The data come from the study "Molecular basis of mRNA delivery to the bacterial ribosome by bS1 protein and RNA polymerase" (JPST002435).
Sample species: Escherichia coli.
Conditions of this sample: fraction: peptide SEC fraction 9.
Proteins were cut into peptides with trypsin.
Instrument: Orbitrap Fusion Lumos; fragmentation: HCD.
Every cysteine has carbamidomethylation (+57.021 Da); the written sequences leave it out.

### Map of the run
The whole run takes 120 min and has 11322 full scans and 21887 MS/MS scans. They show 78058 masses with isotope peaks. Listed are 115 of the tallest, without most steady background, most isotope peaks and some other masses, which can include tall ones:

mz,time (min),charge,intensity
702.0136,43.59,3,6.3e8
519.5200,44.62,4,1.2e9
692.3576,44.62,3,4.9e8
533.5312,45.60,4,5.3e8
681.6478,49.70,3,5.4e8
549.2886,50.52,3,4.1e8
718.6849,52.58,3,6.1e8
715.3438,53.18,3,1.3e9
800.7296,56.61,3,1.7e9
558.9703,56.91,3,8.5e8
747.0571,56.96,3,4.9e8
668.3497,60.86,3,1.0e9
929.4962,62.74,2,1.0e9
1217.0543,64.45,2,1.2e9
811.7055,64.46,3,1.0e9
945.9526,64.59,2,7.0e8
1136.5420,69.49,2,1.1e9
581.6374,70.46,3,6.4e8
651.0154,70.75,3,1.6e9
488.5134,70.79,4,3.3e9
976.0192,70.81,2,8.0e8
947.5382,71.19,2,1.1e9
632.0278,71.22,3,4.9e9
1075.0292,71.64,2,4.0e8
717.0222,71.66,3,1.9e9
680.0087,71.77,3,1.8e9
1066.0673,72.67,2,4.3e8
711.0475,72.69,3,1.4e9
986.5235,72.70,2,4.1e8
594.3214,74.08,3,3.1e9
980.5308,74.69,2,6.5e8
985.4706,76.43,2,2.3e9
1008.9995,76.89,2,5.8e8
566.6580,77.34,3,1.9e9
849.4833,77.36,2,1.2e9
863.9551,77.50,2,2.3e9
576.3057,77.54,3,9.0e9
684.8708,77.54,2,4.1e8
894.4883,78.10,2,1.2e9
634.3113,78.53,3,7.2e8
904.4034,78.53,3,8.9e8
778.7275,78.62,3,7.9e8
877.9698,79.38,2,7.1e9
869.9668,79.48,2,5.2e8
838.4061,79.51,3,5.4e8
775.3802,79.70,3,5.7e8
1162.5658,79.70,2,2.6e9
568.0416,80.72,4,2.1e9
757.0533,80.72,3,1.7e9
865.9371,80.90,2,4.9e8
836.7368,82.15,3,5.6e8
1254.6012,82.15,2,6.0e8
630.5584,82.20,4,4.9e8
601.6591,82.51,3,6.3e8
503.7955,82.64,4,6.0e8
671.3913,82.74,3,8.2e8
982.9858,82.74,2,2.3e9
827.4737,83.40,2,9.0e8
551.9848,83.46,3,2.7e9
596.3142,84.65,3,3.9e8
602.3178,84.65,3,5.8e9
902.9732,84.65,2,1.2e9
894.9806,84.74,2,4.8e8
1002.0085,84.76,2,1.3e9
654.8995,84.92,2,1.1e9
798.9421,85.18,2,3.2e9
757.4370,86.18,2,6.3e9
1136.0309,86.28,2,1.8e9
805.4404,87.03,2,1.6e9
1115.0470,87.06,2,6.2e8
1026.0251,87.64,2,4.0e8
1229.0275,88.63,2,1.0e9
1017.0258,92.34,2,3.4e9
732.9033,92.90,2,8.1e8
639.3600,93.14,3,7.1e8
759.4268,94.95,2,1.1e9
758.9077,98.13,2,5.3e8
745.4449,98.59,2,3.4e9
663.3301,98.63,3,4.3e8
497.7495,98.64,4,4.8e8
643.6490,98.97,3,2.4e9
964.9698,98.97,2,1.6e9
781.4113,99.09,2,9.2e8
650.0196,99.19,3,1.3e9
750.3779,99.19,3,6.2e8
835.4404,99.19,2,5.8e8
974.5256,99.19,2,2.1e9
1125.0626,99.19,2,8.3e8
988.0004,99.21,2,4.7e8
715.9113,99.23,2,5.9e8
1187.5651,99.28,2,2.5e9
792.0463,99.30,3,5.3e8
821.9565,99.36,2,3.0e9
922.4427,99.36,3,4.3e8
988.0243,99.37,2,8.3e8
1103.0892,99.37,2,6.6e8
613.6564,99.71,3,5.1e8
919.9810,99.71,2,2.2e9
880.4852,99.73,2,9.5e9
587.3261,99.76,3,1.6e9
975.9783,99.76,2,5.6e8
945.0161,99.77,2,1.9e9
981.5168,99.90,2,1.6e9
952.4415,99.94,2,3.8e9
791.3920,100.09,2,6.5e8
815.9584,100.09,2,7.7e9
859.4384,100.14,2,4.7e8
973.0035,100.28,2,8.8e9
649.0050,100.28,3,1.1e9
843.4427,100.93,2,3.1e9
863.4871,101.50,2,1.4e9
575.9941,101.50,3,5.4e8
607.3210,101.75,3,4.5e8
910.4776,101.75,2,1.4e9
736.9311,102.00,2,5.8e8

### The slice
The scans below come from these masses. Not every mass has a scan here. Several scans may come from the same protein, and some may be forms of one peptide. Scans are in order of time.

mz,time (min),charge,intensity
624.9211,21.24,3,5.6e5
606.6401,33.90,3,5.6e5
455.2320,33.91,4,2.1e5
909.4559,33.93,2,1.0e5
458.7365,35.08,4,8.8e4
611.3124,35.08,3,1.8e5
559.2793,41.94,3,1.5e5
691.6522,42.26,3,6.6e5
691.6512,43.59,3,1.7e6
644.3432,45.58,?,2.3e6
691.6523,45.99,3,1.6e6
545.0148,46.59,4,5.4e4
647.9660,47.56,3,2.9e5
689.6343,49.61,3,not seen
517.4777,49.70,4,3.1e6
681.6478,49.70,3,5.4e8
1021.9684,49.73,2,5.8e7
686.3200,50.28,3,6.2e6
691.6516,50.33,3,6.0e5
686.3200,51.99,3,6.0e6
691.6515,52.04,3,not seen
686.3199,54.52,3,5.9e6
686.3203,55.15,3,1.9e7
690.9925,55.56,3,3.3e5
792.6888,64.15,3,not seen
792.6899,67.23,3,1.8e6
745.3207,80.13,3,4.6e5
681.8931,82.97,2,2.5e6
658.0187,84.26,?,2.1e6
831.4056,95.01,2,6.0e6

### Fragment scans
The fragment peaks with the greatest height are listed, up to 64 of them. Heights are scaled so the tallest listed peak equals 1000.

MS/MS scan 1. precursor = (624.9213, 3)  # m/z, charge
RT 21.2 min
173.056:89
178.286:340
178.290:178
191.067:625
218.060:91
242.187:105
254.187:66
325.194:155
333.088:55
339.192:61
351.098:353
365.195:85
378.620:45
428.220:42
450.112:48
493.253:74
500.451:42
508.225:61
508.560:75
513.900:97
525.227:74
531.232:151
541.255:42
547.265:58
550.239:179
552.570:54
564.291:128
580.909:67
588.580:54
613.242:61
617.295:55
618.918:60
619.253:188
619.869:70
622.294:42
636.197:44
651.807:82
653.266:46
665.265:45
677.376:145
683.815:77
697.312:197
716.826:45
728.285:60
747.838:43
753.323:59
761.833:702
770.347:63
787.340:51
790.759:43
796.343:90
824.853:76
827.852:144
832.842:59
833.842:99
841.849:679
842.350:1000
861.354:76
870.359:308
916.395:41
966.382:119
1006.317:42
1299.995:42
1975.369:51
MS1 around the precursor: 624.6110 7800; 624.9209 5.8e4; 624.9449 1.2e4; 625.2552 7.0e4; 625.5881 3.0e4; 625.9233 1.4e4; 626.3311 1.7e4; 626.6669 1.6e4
Peak annotations: none
Sequence: unassigned

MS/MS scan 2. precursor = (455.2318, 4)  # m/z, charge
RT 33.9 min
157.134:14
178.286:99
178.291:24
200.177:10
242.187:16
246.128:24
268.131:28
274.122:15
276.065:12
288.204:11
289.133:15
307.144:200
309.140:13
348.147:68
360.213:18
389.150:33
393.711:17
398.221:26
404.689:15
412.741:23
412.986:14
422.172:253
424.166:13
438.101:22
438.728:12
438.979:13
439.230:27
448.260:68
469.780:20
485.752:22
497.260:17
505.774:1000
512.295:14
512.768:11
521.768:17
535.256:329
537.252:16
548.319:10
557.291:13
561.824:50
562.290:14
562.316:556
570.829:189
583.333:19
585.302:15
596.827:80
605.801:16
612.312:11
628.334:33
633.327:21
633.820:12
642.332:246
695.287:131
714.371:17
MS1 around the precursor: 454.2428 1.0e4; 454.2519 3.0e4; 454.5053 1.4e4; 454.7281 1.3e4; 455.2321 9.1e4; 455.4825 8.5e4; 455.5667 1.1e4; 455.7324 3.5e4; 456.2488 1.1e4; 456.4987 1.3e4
Peak annotations: 307.14 (y2), 422.17 (y3), 535.26 (y4), 268.13 (y4++), 695.29 (y5), 348.15 (y5++), 404.69 (y6++), 412.74 (b7++), 448.26 (b8++), 505.77 (b9++), 562.32 (b10++), 642.33 (b11++), 289.13 (y2-H2O), 497.26 (b9-NH3++), 633.33 (b11-H2O++), 633.82 (b11-NH3++), 246.13 (int LC-CO), 274.12 (int LC), 276.07 (int DC), 389.15 (int DLC)
Sequence: RLEARPTADLCIDCK
Confidence in the match: secure, 99%
Competing matches: -
Further peaks fit a co-eluting peptide: LKAEDM[Oxidation]AAANAMASHLR/4 at m/z 454.73, with 242.19 (b2), 288.20 (y2), 512.30 (y4), 557.29 (b5), 583.33 (y5), 714.37 (y6)

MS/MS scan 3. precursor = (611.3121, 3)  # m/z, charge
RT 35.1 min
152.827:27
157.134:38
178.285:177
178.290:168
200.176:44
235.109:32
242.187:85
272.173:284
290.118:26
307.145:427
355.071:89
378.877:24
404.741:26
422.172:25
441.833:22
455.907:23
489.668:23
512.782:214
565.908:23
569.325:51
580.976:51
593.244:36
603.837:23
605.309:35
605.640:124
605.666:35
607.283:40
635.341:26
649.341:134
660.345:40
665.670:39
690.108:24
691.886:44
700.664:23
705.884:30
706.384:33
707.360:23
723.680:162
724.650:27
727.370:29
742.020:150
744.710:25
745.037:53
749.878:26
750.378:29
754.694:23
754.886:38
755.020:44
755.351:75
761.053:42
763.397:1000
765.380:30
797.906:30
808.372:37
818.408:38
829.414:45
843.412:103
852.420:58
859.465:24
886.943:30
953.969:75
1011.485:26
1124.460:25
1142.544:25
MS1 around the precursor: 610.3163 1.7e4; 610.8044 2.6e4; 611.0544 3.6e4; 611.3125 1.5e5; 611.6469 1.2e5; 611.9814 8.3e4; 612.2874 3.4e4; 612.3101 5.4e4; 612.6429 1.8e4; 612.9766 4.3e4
Peak annotations: 307.15 (y2), 422.17 (y3), 808.37 (y6), 512.78 (b9++), 569.33 (b10++), 649.34 (b11++), 705.88 (b12++), 763.40 (b13++), 843.41 (b14++), 290.12 (y2-NH3), 829.41 (y14-H2O++), 754.89 (b13-NH3++), 605.31 (p-H2O+++), 605.64 (p-NH3+++), 706.38 (b12++ 13C)
Sequence: RLE[Methyl]ARPTADLCIDCK
Confidence in the match: outside chance, 15%
Competing matches: RLEAR[Methyl]PTADLCIDCK (outside chance, 10%); R[Methyl]LEARPTADLCIDCK (outside chance, 10%); RLEARPTAD[Methyl]LCIDCK (outside chance, 5%)
Too few site-determining ions to place the modification firmly.

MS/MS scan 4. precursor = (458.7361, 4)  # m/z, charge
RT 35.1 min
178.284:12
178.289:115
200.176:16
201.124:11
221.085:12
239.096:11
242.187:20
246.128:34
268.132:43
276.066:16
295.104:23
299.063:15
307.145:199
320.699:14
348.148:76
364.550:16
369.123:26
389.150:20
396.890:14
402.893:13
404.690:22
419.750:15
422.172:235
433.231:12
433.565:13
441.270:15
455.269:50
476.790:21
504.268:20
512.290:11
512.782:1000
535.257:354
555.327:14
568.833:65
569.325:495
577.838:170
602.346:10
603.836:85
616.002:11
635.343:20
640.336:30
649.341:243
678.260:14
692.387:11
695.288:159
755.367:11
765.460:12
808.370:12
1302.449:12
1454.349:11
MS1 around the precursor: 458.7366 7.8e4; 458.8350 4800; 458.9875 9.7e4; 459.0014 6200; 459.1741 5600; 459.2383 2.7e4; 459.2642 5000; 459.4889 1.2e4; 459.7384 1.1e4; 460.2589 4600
Peak annotations: 307.15 (y2), 422.17 (y3), 535.26 (y4), 268.13 (y4++), 695.29 (y5), 348.15 (y5++), 808.37 (y6), 404.69 (y6++), 320.70 (b5++), 419.75 (b7++), 455.27 (b8++), 512.78 (b9++), 569.33 (b10++), 649.34 (b11++), 433.23 (b11+++), 678.26 (y5-NH3), 504.27 (b9-NH3++), 640.34 (b11-H2O++), 276.07 (int DC), 389.15 (int DLC), 433.57 (b11+++ 13C)
Sequence: RLE[Methyl]ARPTADLCIDCK
Confidence in the match: uncertain, 45%
Competing matches: RLEAR[Methyl]PTADLCIDCK (outside chance, 20%); R[Methyl]LEARPTADLCIDCK (outside chance, 20%)
Too few site-determining ions to place the modification firmly.

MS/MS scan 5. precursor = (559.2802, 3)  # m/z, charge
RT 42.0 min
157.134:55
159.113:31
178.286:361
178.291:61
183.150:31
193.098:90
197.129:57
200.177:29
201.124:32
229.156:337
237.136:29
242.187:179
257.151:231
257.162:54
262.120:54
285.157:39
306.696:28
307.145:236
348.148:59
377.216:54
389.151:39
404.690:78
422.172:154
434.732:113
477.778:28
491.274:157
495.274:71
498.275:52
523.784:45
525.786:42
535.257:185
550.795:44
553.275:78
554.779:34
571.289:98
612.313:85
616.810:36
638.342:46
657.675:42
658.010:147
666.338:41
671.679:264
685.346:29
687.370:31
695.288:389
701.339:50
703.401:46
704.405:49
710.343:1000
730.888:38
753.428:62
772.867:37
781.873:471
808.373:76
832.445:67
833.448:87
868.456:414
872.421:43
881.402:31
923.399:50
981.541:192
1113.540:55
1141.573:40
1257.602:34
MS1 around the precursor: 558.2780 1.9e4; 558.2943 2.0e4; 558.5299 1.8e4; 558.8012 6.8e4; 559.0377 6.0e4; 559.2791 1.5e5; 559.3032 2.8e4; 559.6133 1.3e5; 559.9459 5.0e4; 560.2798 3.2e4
Compared with scan 2, this peptide measures about 142.08 Da lighter. The peaks in common include that scan's y2, y3, y4, y5, y5++ and y6++. Moved by the same mass, divided by the ion's charge: that scan's b8++ to 377.22 (b7++ here), b9++ to 434.73 (b8++ here), b10++ to 491.27 (b9++ here), b11++ to 571.29 (b10++ here).
Peak annotations: 307.15 (y2), 422.17 (y3), 535.26 (y4), 695.29 (y5), 348.15 (y5++), 808.37 (y6), 404.69 (y6++), 923.40 (y7), 710.34 (y12++), 781.87 (y13++), 257.15 (b2), 753.43 (b7), 377.22 (b7++), 868.46 (b8), 434.73 (b8++), 981.54 (b9), 491.27 (b9++), 1141.57 (b10), 571.29 (b10++), 685.35 (b12++), 701.34 (y12-H2O++), 772.87 (y13-H2O++), 229.16 (a2), 553.28 (p-H2O+++), 389.15 (int DLC)
Sequence: LE[Methyl]ARPTADLCIDCK
Confidence in the match: probable, 90%
Competing matches: -

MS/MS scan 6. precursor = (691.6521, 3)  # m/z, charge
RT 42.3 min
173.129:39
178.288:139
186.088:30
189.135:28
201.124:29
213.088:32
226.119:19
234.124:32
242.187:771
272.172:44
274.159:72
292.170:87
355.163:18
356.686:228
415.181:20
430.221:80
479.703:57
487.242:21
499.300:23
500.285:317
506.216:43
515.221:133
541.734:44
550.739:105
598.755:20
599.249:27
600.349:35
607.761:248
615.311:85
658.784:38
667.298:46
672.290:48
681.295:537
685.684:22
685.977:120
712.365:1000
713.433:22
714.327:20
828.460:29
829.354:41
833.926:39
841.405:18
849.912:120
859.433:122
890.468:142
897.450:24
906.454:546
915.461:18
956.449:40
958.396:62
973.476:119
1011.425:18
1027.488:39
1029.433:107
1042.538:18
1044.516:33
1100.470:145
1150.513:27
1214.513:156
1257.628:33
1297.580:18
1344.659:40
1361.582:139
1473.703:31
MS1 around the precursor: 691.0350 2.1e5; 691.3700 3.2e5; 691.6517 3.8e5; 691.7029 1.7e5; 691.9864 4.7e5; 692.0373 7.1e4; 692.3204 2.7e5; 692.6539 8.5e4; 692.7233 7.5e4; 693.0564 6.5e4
Peak annotations: 189.14 (y1), 500.29 (y4), 615.31 (y5), 712.37 (y6), 356.69 (y6++), 859.43 (y7), 430.22 (y7++), 973.48 (y8), 487.24 (y8++), 1044.52 (y9), 201.12 (b2), 714.33 (b6), 829.35 (b7), 415.18 (b7++), 958.40 (b8), 479.70 (b8++), 1029.43 (b9), 515.22 (b9++), 1100.47 (b10), 550.74 (b10++), 1214.51 (b11), 607.76 (b11++), 1361.58 (b12), 681.30 (b12++), 956.45 (y8-NH3), 1027.49 (y9-NH3), 1011.43 (b9-H2O), 506.22 (b9-H2O++), 541.73 (b10-H2O++), 1150.51 (b11-CH4SO), 598.76 (b11-H2O++), 599.25 (b11-NH3++), 1297.58 (b12-CH4SO), 672.29 (b12-H2O++), 173.13 (a2), 685.98 (p-NH3+++), 186.09 (int AN), 213.09 (int PD)
Sequence: TVTHM[Oxidation]QDEAANFPDPVDR[Methyl]
Confidence in the match: uncertain, 55%
Competing matches: TVTHM[Oxidation]QDEAANFPDPVD[Methyl]R (outside chance, 30%)
Too few site-determining ions to place the modification firmly.

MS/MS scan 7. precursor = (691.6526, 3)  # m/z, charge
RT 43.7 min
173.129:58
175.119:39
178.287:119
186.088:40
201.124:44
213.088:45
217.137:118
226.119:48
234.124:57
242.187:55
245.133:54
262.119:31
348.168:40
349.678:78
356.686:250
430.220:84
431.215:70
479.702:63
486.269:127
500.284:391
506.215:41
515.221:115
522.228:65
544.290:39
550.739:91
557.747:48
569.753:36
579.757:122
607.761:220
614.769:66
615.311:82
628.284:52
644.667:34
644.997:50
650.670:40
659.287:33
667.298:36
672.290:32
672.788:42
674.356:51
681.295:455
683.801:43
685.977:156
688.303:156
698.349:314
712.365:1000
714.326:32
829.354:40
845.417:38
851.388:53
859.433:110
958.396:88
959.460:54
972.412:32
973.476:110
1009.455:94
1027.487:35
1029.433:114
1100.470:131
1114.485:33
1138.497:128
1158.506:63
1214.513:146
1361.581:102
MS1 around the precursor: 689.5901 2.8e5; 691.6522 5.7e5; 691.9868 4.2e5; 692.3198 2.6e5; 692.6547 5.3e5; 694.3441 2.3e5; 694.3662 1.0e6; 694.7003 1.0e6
Peak annotations: none
Sequence: no peptide assigned

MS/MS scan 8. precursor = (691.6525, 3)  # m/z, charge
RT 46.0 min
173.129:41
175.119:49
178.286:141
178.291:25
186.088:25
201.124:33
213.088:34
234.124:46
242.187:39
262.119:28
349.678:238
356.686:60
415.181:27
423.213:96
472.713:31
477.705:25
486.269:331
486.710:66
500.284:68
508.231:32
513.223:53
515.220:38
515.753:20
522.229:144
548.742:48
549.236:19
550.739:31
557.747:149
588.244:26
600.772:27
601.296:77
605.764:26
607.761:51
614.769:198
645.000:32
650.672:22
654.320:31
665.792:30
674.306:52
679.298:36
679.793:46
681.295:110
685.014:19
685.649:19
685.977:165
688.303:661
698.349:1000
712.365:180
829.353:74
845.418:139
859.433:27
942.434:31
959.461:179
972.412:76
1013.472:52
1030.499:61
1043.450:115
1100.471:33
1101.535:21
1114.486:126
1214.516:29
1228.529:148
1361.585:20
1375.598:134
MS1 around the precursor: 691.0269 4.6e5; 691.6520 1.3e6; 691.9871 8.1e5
Peak annotations: 175.12 (y1), 486.27 (y4), 601.30 (y5), 698.35 (y6), 349.68 (y6++), 845.42 (y7), 423.21 (y7++), 959.46 (y8), 1030.50 (y9), 515.75 (y9++), 1101.54 (y10), 201.12 (b2), 829.35 (b7), 415.18 (b7++), 972.41 (b8), 486.71 (b8++), 1043.45 (b9), 522.23 (b9++), 1114.49 (b10), 557.75 (b10++), 1228.53 (b11), 614.77 (b11++), 1375.60 (b12), 688.30 (b12++), 942.43 (y8-NH3), 1013.47 (y9-NH3), 477.71 (b8-H2O++), 513.22 (b9-H2O++), 548.74 (b10-H2O++), 549.24 (b10-NH3++), 605.76 (b11-H2O++), 679.30 (b12-H2O++), 679.79 (b12-NH3++), 173.13 (a2), 685.65 (p-H2O+++), 685.98 (p-NH3+++), 186.09 (int AN), 213.09 (int PD), 234.12 (int NF-CO), 262.12 (int NF)
Sequence: TVTHM[Oxidation]QDE[Methyl]AANFPDPVDR
Confidence in the match: probable, 85%
Competing matches: -

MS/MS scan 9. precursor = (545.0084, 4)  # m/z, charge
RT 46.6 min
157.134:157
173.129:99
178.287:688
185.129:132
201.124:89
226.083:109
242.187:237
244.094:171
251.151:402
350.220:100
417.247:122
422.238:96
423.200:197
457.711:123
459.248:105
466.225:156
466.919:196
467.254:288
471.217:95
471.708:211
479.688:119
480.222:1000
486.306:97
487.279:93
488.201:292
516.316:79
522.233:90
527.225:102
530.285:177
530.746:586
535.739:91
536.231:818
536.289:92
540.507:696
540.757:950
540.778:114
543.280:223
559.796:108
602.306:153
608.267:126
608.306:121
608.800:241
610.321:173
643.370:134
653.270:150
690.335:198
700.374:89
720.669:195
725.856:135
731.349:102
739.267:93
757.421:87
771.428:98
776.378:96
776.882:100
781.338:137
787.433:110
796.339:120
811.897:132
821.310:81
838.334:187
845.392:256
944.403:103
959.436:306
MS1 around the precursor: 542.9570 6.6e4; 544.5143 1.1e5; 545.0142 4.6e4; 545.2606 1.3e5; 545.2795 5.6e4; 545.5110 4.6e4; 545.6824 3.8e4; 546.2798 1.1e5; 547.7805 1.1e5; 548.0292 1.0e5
Peak annotations: 459.25 (y3), 530.29 (y4), 643.37 (y5), 771.43 (y6), 543.28 (y9++), 608.80 (y10++), 690.34 (y11++), 781.34 (b7-NH3), 944.40 (b8-NH3), 540.51 (p-H2O++++), 540.76 (p-NH3++++)
Sequence: QEKPGEEYMNEAQLAHFR
Confidence in the match: probable, 90%
Competing matches: -

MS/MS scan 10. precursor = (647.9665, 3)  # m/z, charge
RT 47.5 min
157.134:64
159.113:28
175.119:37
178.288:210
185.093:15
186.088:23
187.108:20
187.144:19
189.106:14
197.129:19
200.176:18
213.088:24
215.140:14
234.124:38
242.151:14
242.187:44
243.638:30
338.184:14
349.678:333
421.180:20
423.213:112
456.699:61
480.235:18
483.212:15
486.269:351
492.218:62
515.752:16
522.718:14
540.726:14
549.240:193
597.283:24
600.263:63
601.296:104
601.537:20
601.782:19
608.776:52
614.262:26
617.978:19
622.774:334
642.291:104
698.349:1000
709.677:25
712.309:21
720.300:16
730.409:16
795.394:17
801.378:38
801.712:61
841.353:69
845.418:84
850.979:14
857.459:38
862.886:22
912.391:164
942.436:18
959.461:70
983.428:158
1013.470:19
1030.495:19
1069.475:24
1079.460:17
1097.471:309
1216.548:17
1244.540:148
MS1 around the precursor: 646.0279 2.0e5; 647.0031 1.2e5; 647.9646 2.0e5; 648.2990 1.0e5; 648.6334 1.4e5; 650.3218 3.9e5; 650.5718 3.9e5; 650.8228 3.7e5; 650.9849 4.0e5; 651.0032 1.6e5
Relative to scan 8, the neutral mass is about 131.06 Da lighter. Recurring here: scan 8's y5, y6, y6++, y7, y7++, y8, y9 and y9++. Moved by the same mass, divided by the ion's charge: scan 8's b8 to 841.35 (b7 here), b8++ to 421.18 (b7++ here), b9 to 912.39 (b8 here), b9++ to 456.70 (b8++ here), b10 to 983.43 (b9 here).
Peak annotations: 175.12 (y1), 486.27 (y4), 243.64 (y4++), 601.30 (y5), 698.35 (y6), 349.68 (y6++), 845.42 (y7), 423.21 (y7++), 959.46 (y8), 480.24 (y8++), 1030.50 (y9), 515.75 (y9++), 338.18 (b3), 597.28 (b5), 712.31 (b6), 841.35 (b7), 421.18 (b7++), 912.39 (b8), 456.70 (b8++), 983.43 (b9), 492.22 (b9++), 1097.47 (b10), 549.24 (b10++), 1244.54 (b11), 622.77 (b11++), 942.44 (y8-NH3), 1013.47 (y9-NH3), 483.21 (b9-H2O++), 1079.46 (b10-H2O), 540.73 (b10-NH3++), 614.26 (b11-NH3++), 720.30 (b13-NH3++), 1069.48 (a10), 1216.55 (a11), 642.29 (p-NH3+++), 185.09 (int PD-CO), 186.09 (int AN), 197.13 (int PV), 213.09 (int PD)
Sequence: VTHMQDEAANFPDPVDR
Confidence in the match: secure, 99%
Competing matches: -

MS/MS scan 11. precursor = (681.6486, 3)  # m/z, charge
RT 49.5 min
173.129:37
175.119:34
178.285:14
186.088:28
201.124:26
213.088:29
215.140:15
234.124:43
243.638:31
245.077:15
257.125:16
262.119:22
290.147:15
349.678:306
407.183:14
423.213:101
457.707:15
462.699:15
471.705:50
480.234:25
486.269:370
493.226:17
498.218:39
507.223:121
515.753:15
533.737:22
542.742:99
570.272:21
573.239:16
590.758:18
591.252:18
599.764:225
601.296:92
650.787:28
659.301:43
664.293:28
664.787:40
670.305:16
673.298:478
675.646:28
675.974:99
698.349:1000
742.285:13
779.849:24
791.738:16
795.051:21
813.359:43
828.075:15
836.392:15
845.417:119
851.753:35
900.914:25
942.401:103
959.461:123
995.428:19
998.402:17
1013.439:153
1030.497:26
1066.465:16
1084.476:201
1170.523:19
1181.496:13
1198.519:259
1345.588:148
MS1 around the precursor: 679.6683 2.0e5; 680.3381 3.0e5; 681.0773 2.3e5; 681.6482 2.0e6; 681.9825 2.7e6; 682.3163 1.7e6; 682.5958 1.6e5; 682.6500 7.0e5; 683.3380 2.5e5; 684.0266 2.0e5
Compared with scan 10, the neutral mass is about 101.05 Da heavier. Shared peaks include that scan's y6, y6++, y7, y7++, y8, y8++, y9 and y9++. Moved by the same mass, divided by the ion's charge: that scan's b6 to 813.36 (b7 here), b7 to 942.40 (b8 here), b7++ to 471.71 (b8++ here), b8 to 1013.44 (b9 here), b8++ to 507.22 (b9++ here).
Peak annotations: 175.12 (y1), 290.15 (y2), 486.27 (y4), 243.64 (y4++), 601.30 (y5), 698.35 (y6), 349.68 (y6++), 845.42 (y7), 423.21 (y7++), 959.46 (y8), 480.23 (y8++), 1030.50 (y9), 515.75 (y9++), 201.12 (b2), 570.27 (b5), 813.36 (b7), 407.18 (b7++), 942.40 (b8), 471.71 (b8++), 1013.44 (b9), 507.22 (b9++), 1084.48 (b10), 542.74 (b10++), 1198.52 (b11), 599.76 (b11++), 1345.59 (b12), 673.30 (b12++), 462.70 (b8-H2O++), 995.43 (b9-H2O), 498.22 (b9-H2O++), 1066.47 (b10-H2O), 533.74 (b10-H2O++), 1181.50 (b11-NH3), 590.76 (b11-H2O++), 591.25 (b11-NH3++), 664.29 (b12-H2O++), 664.79 (b12-NH3++), 173.13 (a2), 1170.52 (a11), 675.65 (p-H2O+++), 675.97 (p-NH3+++), 186.09 (int AN), 213.09 (int PD), 234.12 (int NF-CO), 245.08 (int DE), 257.13 (int AAN), 262.12 (int NF)
Sequence: TVTHMQDEAANFPDPVDR
Confidence in the match: secure, 99%
Competing matches: -

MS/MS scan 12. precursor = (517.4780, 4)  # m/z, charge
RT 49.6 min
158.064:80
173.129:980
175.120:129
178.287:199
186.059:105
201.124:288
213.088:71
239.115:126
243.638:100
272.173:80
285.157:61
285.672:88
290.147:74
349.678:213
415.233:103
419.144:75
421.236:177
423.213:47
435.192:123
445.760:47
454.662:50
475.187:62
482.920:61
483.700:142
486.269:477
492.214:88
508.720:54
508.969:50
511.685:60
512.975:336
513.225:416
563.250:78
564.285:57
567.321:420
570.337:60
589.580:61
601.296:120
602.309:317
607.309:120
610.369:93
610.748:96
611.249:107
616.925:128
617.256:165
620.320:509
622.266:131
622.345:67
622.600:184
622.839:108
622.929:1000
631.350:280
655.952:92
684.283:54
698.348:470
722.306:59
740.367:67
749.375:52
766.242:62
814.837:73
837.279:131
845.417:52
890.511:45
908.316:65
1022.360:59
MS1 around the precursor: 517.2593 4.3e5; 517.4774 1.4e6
Peak annotations: none
Sequence: none found

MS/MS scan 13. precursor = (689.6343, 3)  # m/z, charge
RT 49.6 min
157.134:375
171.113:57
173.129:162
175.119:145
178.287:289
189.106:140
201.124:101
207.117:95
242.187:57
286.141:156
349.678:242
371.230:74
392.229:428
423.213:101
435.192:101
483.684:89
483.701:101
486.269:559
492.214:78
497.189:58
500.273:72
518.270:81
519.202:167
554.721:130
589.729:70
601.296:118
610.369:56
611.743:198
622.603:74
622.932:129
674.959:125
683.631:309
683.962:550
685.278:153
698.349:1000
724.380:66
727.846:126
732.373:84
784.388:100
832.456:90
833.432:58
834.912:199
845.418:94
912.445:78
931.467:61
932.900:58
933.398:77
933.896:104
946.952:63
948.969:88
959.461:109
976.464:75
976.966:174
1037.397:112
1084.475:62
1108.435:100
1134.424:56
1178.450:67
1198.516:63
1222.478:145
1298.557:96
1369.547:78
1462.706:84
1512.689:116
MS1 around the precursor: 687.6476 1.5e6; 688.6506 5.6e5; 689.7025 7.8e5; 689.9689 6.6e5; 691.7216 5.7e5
Relative to scan 11, this peptide measures about 23.96 Da heavier. The peaks in common include scan 11's y1, y4, y5, y6, y6++, y7, y7++ and y8. Moved by the same mass, divided by the ion's charge: that scan's b8++ to 483.68, b9 to 1037.40, b9++ to 519.20, b10 to 1108.44, b10++ to 554.72.
Peak annotations: 175.12 (y1), 486.27 (y4), 601.30 (y5), 698.35 (y6), 349.68 (y6++), 845.42 (y7), 423.21 (y7++), 959.46 (y8), 933.90 (y16++), 622.93 (y16+++), 201.12 (b2), 483.68 (b8++), 1037.40 (b9), 519.20 (b9++), 1108.44 (b10), 554.72 (b10++), 1222.48 (b11), 611.74 (b11++), 1369.55 (b12), 685.28 (b12++), 173.13 (a2), 683.63 (p-H2O+++), 683.96 (p-NH3+++)
Sequence: TVTHMQDEAANFPDPVDR with an aluminium ion in place of three protons (+23.958 Da) (unlocalised)
Confidence in the match: probable, 90%
Competing matches: -

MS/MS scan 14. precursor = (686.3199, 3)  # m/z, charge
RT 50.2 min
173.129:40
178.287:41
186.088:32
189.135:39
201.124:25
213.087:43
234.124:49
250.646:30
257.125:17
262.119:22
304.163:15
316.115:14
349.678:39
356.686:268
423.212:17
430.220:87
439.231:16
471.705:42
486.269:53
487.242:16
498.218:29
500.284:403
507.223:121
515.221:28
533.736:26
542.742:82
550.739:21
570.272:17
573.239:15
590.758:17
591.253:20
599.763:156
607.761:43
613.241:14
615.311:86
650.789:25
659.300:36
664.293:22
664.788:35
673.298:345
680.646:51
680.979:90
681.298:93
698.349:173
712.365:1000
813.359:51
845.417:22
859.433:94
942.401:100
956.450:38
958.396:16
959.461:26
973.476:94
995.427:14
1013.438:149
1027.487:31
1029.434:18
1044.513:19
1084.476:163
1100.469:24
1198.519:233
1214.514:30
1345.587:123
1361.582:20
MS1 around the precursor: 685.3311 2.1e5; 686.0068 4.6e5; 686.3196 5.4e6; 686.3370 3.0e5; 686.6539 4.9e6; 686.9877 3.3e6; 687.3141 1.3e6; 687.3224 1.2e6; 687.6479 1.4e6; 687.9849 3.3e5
Against scan 11, the neutral mass is about 14.01 Da heavier. Recurring here: that scan's b9, b9++, b10, b10++, b11, b11++, b12 and b12++. Shifted by that mass, divided by the ion's charge: that scan's y1 to 189.14, y2 to 304.16, y4 to 500.28, y4++ to 250.65, y5 to 615.31.
Peak annotations: 189.14 (y1), 304.16 (y2), 500.28 (y4), 250.65 (y4++), 615.31 (y5), 712.37 (y6), 356.69 (y6++), 859.43 (y7), 430.22 (y7++), 973.48 (y8), 487.24 (y8++), 1044.51 (y9), 201.12 (b2), 439.23 (b4), 570.27 (b5), 813.36 (b7), 942.40 (b8), 471.71 (b8++), 1013.44 (b9), 507.22 (b9++), 1084.48 (b10), 542.74 (b10++), 1198.52 (b11), 599.76 (b11++), 1345.59 (b12), 673.30 (b12++), 956.45 (y8-NH3), 1027.49 (y9-NH3), 681.30 (b6-NH3), 995.43 (b9-H2O), 498.22 (b9-H2O++), 533.74 (b10-H2O++), 590.76 (b11-H2O++), 591.25 (b11-NH3++), 664.29 (b12-H2O++), 664.79 (b12-NH3++), 173.13 (a2), 680.65 (p-NH3+++), 186.09 (int AN), 213.09 (int PD), 234.12 (int NF-CO), 257.13 (int AAN), 262.12 (int NF), 316.12 (int DEA), 680.98 (p-NH3+++ 13C)
Sequence: TVTHMQDEAANFPDPVDR[Methyl]
Confidence in the match: uncertain, 60%
Competing matches: TVTHMQDEAANFPDPVD[Methyl]R (outside chance, 30%)
Too few site-determining ions to place the modification firmly.

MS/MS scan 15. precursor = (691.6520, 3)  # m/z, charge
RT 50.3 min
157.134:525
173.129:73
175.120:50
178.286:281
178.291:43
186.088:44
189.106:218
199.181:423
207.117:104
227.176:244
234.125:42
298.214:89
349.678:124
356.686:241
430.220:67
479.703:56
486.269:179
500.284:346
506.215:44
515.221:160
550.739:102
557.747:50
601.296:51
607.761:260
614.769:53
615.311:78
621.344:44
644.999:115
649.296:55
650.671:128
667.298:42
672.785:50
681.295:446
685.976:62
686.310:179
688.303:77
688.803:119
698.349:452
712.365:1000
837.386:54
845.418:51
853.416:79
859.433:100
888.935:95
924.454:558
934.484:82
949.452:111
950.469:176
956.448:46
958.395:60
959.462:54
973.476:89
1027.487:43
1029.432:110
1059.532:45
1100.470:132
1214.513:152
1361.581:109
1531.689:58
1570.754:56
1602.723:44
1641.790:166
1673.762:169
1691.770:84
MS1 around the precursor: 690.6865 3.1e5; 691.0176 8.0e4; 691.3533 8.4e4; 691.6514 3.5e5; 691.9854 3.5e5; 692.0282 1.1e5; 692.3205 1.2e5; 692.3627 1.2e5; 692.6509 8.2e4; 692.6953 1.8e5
Peak annotations: none
Sequence: unassigned

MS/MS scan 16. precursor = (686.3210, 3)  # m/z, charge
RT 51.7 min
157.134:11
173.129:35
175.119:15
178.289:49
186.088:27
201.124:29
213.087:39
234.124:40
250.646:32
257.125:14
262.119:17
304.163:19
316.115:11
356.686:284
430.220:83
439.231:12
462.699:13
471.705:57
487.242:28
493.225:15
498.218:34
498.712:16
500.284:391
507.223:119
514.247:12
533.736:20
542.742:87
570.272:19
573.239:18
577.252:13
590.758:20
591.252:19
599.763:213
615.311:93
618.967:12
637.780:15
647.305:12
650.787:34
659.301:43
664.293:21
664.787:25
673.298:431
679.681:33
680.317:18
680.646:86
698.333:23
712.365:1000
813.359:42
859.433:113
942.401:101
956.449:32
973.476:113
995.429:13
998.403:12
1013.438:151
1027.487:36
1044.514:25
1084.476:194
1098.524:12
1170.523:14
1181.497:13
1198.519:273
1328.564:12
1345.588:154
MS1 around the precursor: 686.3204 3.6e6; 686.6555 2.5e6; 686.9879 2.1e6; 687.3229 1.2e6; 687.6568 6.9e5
Peak annotations: none
Sequence: unassigned

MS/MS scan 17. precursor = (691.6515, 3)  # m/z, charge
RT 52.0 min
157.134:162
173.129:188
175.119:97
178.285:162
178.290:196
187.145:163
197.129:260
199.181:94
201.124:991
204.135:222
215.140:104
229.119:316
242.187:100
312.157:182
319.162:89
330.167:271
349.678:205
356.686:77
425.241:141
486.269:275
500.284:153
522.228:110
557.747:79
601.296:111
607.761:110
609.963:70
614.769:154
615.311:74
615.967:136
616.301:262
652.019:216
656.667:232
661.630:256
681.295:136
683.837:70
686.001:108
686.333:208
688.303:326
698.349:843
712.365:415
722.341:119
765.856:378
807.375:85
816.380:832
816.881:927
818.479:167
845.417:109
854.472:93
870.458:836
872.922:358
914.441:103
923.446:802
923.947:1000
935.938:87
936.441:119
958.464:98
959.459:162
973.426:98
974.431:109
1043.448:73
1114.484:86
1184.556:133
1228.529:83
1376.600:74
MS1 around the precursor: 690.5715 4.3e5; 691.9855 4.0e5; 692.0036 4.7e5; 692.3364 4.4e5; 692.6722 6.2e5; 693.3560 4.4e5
Peak annotations: none
Sequence: not identified

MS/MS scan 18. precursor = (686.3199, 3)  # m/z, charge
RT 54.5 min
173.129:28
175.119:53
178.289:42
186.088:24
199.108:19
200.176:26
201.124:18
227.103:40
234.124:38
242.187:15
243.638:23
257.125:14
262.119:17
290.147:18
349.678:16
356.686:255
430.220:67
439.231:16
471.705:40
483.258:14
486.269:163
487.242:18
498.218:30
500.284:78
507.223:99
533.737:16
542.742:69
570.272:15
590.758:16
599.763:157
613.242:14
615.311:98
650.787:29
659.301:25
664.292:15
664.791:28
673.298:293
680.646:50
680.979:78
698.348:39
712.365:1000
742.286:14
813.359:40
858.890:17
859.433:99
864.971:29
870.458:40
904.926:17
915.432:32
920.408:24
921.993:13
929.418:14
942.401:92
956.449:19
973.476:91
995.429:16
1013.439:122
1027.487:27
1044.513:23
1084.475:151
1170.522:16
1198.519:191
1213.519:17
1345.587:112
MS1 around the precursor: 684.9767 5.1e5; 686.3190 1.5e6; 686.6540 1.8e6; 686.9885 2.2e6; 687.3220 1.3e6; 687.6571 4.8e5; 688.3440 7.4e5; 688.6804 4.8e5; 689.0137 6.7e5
Peak annotations: none
Sequence: not identified

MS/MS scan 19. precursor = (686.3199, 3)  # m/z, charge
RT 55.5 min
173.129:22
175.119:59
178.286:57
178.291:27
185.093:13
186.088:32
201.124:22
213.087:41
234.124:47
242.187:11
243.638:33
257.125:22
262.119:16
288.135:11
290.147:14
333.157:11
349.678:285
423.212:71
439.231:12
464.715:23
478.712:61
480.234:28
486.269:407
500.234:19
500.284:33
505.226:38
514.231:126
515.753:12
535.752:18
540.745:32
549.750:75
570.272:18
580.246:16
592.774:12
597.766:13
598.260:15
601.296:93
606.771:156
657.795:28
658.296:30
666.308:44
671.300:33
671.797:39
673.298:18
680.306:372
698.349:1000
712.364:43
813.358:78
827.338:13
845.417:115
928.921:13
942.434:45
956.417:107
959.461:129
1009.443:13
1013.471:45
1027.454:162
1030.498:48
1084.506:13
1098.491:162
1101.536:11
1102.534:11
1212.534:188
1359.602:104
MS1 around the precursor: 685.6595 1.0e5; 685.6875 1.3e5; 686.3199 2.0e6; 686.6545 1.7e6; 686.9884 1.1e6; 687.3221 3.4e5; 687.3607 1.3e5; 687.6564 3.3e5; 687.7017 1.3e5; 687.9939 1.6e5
Relative to scan 11, this peptide measures about 14.01 Da heavier. The peaks in common include scan 11's y6, y6++, y7, y7++, y8, y8++, y9 and y9++. Shifted by that mass, divided by the ion's charge: scan 11's b8 to 956.42, b8++ to 478.71, b9 to 1027.45, b9++ to 514.23, b10 to 1098.49.
Peak annotations: 175.12 (y1), 290.15 (y2), 486.27 (y4), 243.64 (y4++), 601.30 (y5), 698.35 (y6), 349.68 (y6++), 845.42 (y7), 423.21 (y7++), 959.46 (y8), 480.23 (y8++), 1030.50 (y9), 515.75 (y9++), 1101.54 (y10), 928.92 (y16++), 201.12 (b2), 439.23 (b4), 570.27 (b5), 813.36 (b7), 956.42 (b8), 478.71 (b8++), 1027.45 (b9), 514.23 (b9++), 1098.49 (b10), 549.75 (b10++), 1212.53 (b11), 606.77 (b11++), 1359.60 (b12), 680.31 (b12++), 942.43 (y8-NH3), 1013.47 (y9-NH3), 1084.51 (y10-NH3), 1009.44 (b9-H2O), 505.23 (b9-H2O++), 540.75 (b10-H2O++), 597.77 (b11-H2O++), 598.26 (b11-NH3++), 671.30 (b12-H2O++), 671.80 (b12-NH3++), 173.13 (a2), 185.09 (int PD-CO), 186.09 (int AN), 213.09 (int PD), 234.12 (int NF-CO), 257.13 (int AAN), 262.12 (int NF), 333.16 (int ANF), 1102.53 (y10 13C)
Sequence: TVTHMQDE[Methyl]AANFPDPVDR
Confidence in the match: probable, 85%
Competing matches: -

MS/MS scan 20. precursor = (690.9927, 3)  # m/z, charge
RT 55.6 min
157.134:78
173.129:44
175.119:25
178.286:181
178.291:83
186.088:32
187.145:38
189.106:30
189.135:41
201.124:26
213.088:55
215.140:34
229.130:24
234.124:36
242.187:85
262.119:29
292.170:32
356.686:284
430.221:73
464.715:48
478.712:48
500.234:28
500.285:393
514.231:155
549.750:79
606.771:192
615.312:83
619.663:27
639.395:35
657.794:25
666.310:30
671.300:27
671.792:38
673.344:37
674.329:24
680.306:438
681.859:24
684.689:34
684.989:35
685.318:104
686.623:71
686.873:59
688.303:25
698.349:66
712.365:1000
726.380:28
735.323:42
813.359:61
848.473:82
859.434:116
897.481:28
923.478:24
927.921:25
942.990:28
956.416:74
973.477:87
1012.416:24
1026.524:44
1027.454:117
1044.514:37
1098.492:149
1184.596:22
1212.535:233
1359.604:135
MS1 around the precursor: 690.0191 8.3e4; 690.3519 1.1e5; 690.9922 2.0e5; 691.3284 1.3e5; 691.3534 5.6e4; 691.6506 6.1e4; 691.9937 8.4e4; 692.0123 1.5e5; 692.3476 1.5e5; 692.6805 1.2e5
Compared with scan 19, this peptide measures about 14.02 Da heavier. The peaks in common include that scan's b9++, b10, b10++, b11, b11++, b12, b12++ and y1. Shifted by that mass, divided by the ion's charge: that scan's y4 to 500.29, y5 to 615.31, y6 to 712.37, y6++ to 356.69, y7 to 859.43.
Peak annotations: 175.12 (y1), 500.29 (y4), 615.31 (y5), 712.37 (y6), 356.69 (y6++), 859.43 (y7), 430.22 (y7++), 973.48 (y8), 1044.51 (y9), 201.12 (b2), 813.36 (b7), 956.42 (b8), 478.71 (b8++), 1027.45 (b9), 514.23 (b9++), 1098.49 (b10), 549.75 (b10++), 1212.54 (b11), 606.77 (b11++), 1359.60 (b12), 680.31 (b12++), 671.30 (b12-H2O++), 671.79 (b12-NH3++), 173.13 (a2), 684.99 (p-H2O+++), 685.32 (p-NH3+++), 186.09 (int AN), 213.09 (int PD), 234.12 (int NF-CO), 262.12 (int NF)
Sequence: TVTHMQDE[Methyl]AANFPDPVD[Methyl]R
Confidence in the match: favoured, 65%
Competing matches: TVTHMQDE[Methyl]AANFPDPVDR[Methyl] (outside chance, 20%)
Too few site-determining ions to place the modification firmly.

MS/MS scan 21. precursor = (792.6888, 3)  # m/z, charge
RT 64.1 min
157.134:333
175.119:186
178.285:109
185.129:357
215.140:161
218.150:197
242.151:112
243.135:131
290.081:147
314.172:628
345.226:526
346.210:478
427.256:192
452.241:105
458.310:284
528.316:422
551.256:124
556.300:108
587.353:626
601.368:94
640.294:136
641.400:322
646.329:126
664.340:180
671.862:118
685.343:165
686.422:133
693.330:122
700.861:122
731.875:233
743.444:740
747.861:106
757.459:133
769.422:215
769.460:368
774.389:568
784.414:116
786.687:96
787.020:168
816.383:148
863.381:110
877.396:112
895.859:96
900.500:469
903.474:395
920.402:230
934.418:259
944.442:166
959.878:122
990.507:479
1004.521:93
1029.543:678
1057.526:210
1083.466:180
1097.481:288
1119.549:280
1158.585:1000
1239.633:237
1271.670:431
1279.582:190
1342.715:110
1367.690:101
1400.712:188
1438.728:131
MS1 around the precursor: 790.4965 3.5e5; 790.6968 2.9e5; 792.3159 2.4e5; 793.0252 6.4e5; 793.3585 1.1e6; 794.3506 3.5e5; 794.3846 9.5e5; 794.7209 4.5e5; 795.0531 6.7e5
Peak annotations: none
Sequence: unassigned

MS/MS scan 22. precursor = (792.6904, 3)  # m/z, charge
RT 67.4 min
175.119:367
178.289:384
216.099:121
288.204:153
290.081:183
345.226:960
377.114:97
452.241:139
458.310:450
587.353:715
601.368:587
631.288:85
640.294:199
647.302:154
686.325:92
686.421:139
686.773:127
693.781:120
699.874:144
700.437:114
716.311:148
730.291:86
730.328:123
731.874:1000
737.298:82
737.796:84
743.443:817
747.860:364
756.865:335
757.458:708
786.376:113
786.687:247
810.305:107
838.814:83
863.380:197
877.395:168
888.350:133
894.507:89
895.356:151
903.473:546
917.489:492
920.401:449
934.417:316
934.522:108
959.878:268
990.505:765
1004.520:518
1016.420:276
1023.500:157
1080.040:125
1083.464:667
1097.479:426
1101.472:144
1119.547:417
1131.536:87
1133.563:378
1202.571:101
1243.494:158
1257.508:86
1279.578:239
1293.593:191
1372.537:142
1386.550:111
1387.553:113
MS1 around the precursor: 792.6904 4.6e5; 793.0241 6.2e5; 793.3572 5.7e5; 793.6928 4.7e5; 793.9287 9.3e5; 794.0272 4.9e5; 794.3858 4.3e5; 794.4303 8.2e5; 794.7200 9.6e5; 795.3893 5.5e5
Peak annotations: 175.12 (y1), 288.20 (y2), 345.23 (y3), 458.31 (y4), 587.35 (y5), 686.42 (y6), 743.44 (y7), 903.47 (y8), 452.24 (y8++), 990.51 (y9), 1133.56 (y10), 1293.59 (y11), 647.30 (y11++), 716.31 (b6), 863.38 (b7), 920.40 (b8), 1083.46 (b9), 1243.49 (b10), 1386.55 (b11), 693.78 (b11++), 737.30 (b12++), 895.36 (b15++), 959.88 (b16++), 1016.42 (b17++), 1101.47 (b19++), 786.69 (p-H2O+++), 737.80 (b12++ 13C), 1387.55 (b11 13C)
Sequence: KVEDEDFGYCE[Methyl]SCGVEIGIR
Confidence in the match: outside chance, 30%
Competing matches: KVEDEDFGYCESCGVE[Methyl]IGIR (outside chance, 25%); KVE[Methyl]DEDFGYCESCGVEIGIR (outside chance, 10%); KVEDE[Methyl]DFGYCESCGVEIGIR (outside chance, 10%)
Too few site-determining ions to place the modification firmly.

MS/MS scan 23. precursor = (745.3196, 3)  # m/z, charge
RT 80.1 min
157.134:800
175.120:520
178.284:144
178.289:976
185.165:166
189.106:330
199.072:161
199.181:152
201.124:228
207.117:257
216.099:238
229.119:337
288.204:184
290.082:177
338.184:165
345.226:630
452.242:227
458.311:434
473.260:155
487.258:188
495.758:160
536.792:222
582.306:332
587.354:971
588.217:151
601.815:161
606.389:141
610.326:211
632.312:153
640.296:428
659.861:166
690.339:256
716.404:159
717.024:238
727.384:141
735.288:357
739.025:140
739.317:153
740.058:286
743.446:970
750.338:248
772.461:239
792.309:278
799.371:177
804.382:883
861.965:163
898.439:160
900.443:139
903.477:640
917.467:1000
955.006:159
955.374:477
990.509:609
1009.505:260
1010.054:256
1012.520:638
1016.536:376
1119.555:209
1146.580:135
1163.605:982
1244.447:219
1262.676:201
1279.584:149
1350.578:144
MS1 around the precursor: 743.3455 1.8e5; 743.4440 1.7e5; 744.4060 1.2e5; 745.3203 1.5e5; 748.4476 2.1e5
Peak annotations: 175.12 (y1), 288.20 (y2), 345.23 (y3), 458.31 (y4), 587.35 (y5), 743.45 (y7), 903.48 (y8), 452.24 (y8++), 990.51 (y9), 495.76 (y9++), 1119.56 (y10), 1279.58 (y11), 640.30 (y11++), 750.34 (y13++), 229.12 (b2), 588.22 (b5), 735.29 (b6), 792.31 (b7), 955.37 (b8), 1244.45 (b10), 201.12 (a2), 739.32 (p-H2O+++), 290.08 (int CE)
Sequence: VEDEDFGYCESCGVEIGIR
Confidence in the match: secure, 99%
Competing matches: -

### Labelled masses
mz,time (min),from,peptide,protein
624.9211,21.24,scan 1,unknown,-
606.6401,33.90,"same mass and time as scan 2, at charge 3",RLEARPTADLCIDCK,dksA
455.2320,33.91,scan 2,RLEARPTADLCIDCK,dksA
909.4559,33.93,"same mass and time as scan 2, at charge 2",RLEARPTADLCIDCK,dksA
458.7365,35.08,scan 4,RLE[Methyl]ARPTADLCIDCK (site uncertain),dksA
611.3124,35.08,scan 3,RLE[Methyl]ARPTADLCIDCK (only a guess),"dksA, if the peptide is right"
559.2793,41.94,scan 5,LE[Methyl]ARPTADLCIDCK,dksA
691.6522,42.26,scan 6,TVTHM[Oxidation]QDEAANFPDPVDR[Methyl] (site uncertain),dksA
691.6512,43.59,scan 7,unknown,-
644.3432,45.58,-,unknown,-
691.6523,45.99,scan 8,TVTHM[Oxidation]QDE[Methyl]AANFPDPVDR,dksA
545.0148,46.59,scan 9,QEKPGEEYMNEAQLAHFR,dksA
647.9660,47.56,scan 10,VTHMQDEAANFPDPVDR,dksA
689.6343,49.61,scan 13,"TVTHMQDEAANFPDPVDR plus an aluminium ion in place of three protons (+23.958 Da), site not determined",dksA
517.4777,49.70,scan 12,unknown,-
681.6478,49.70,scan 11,TVTHMQDEAANFPDPVDR,dksA
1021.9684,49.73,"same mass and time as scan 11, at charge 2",TVTHMQDEAANFPDPVDR,dksA
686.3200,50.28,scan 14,TVTHMQDEAANFPDPVDR[Methyl] (site uncertain),dksA
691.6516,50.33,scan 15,unknown,-
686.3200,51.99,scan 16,unknown,-
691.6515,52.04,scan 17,unknown,-
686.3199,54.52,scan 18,unknown,-
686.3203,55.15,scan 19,TVTHMQDE[Methyl]AANFPDPVDR,dksA
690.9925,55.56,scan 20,TVTHMQDE[Methyl]AANFPDPVD[Methyl]R (site uncertain),dksA
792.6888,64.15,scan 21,unknown,-
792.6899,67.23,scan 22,KVEDEDFGYCE[Methyl]SCGVEIGIR (only a guess),"dksA, if the peptide is right"
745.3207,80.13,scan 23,VEDEDFGYCESCGVEIGIR,dksA
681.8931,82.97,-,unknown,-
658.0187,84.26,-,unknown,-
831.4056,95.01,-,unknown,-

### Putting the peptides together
- Scans 2, 4, 5, 6, 8, 9, 10, 11, 13, 14, 19, 20 and 23: 6 peptides of RNA polymerase-binding transcription factor DksA (dksA, P0ABS3). These scans cover residues 24-41, 58-75 and 106-139 of its 151 residues. Scans 3 and 22 may belong here too.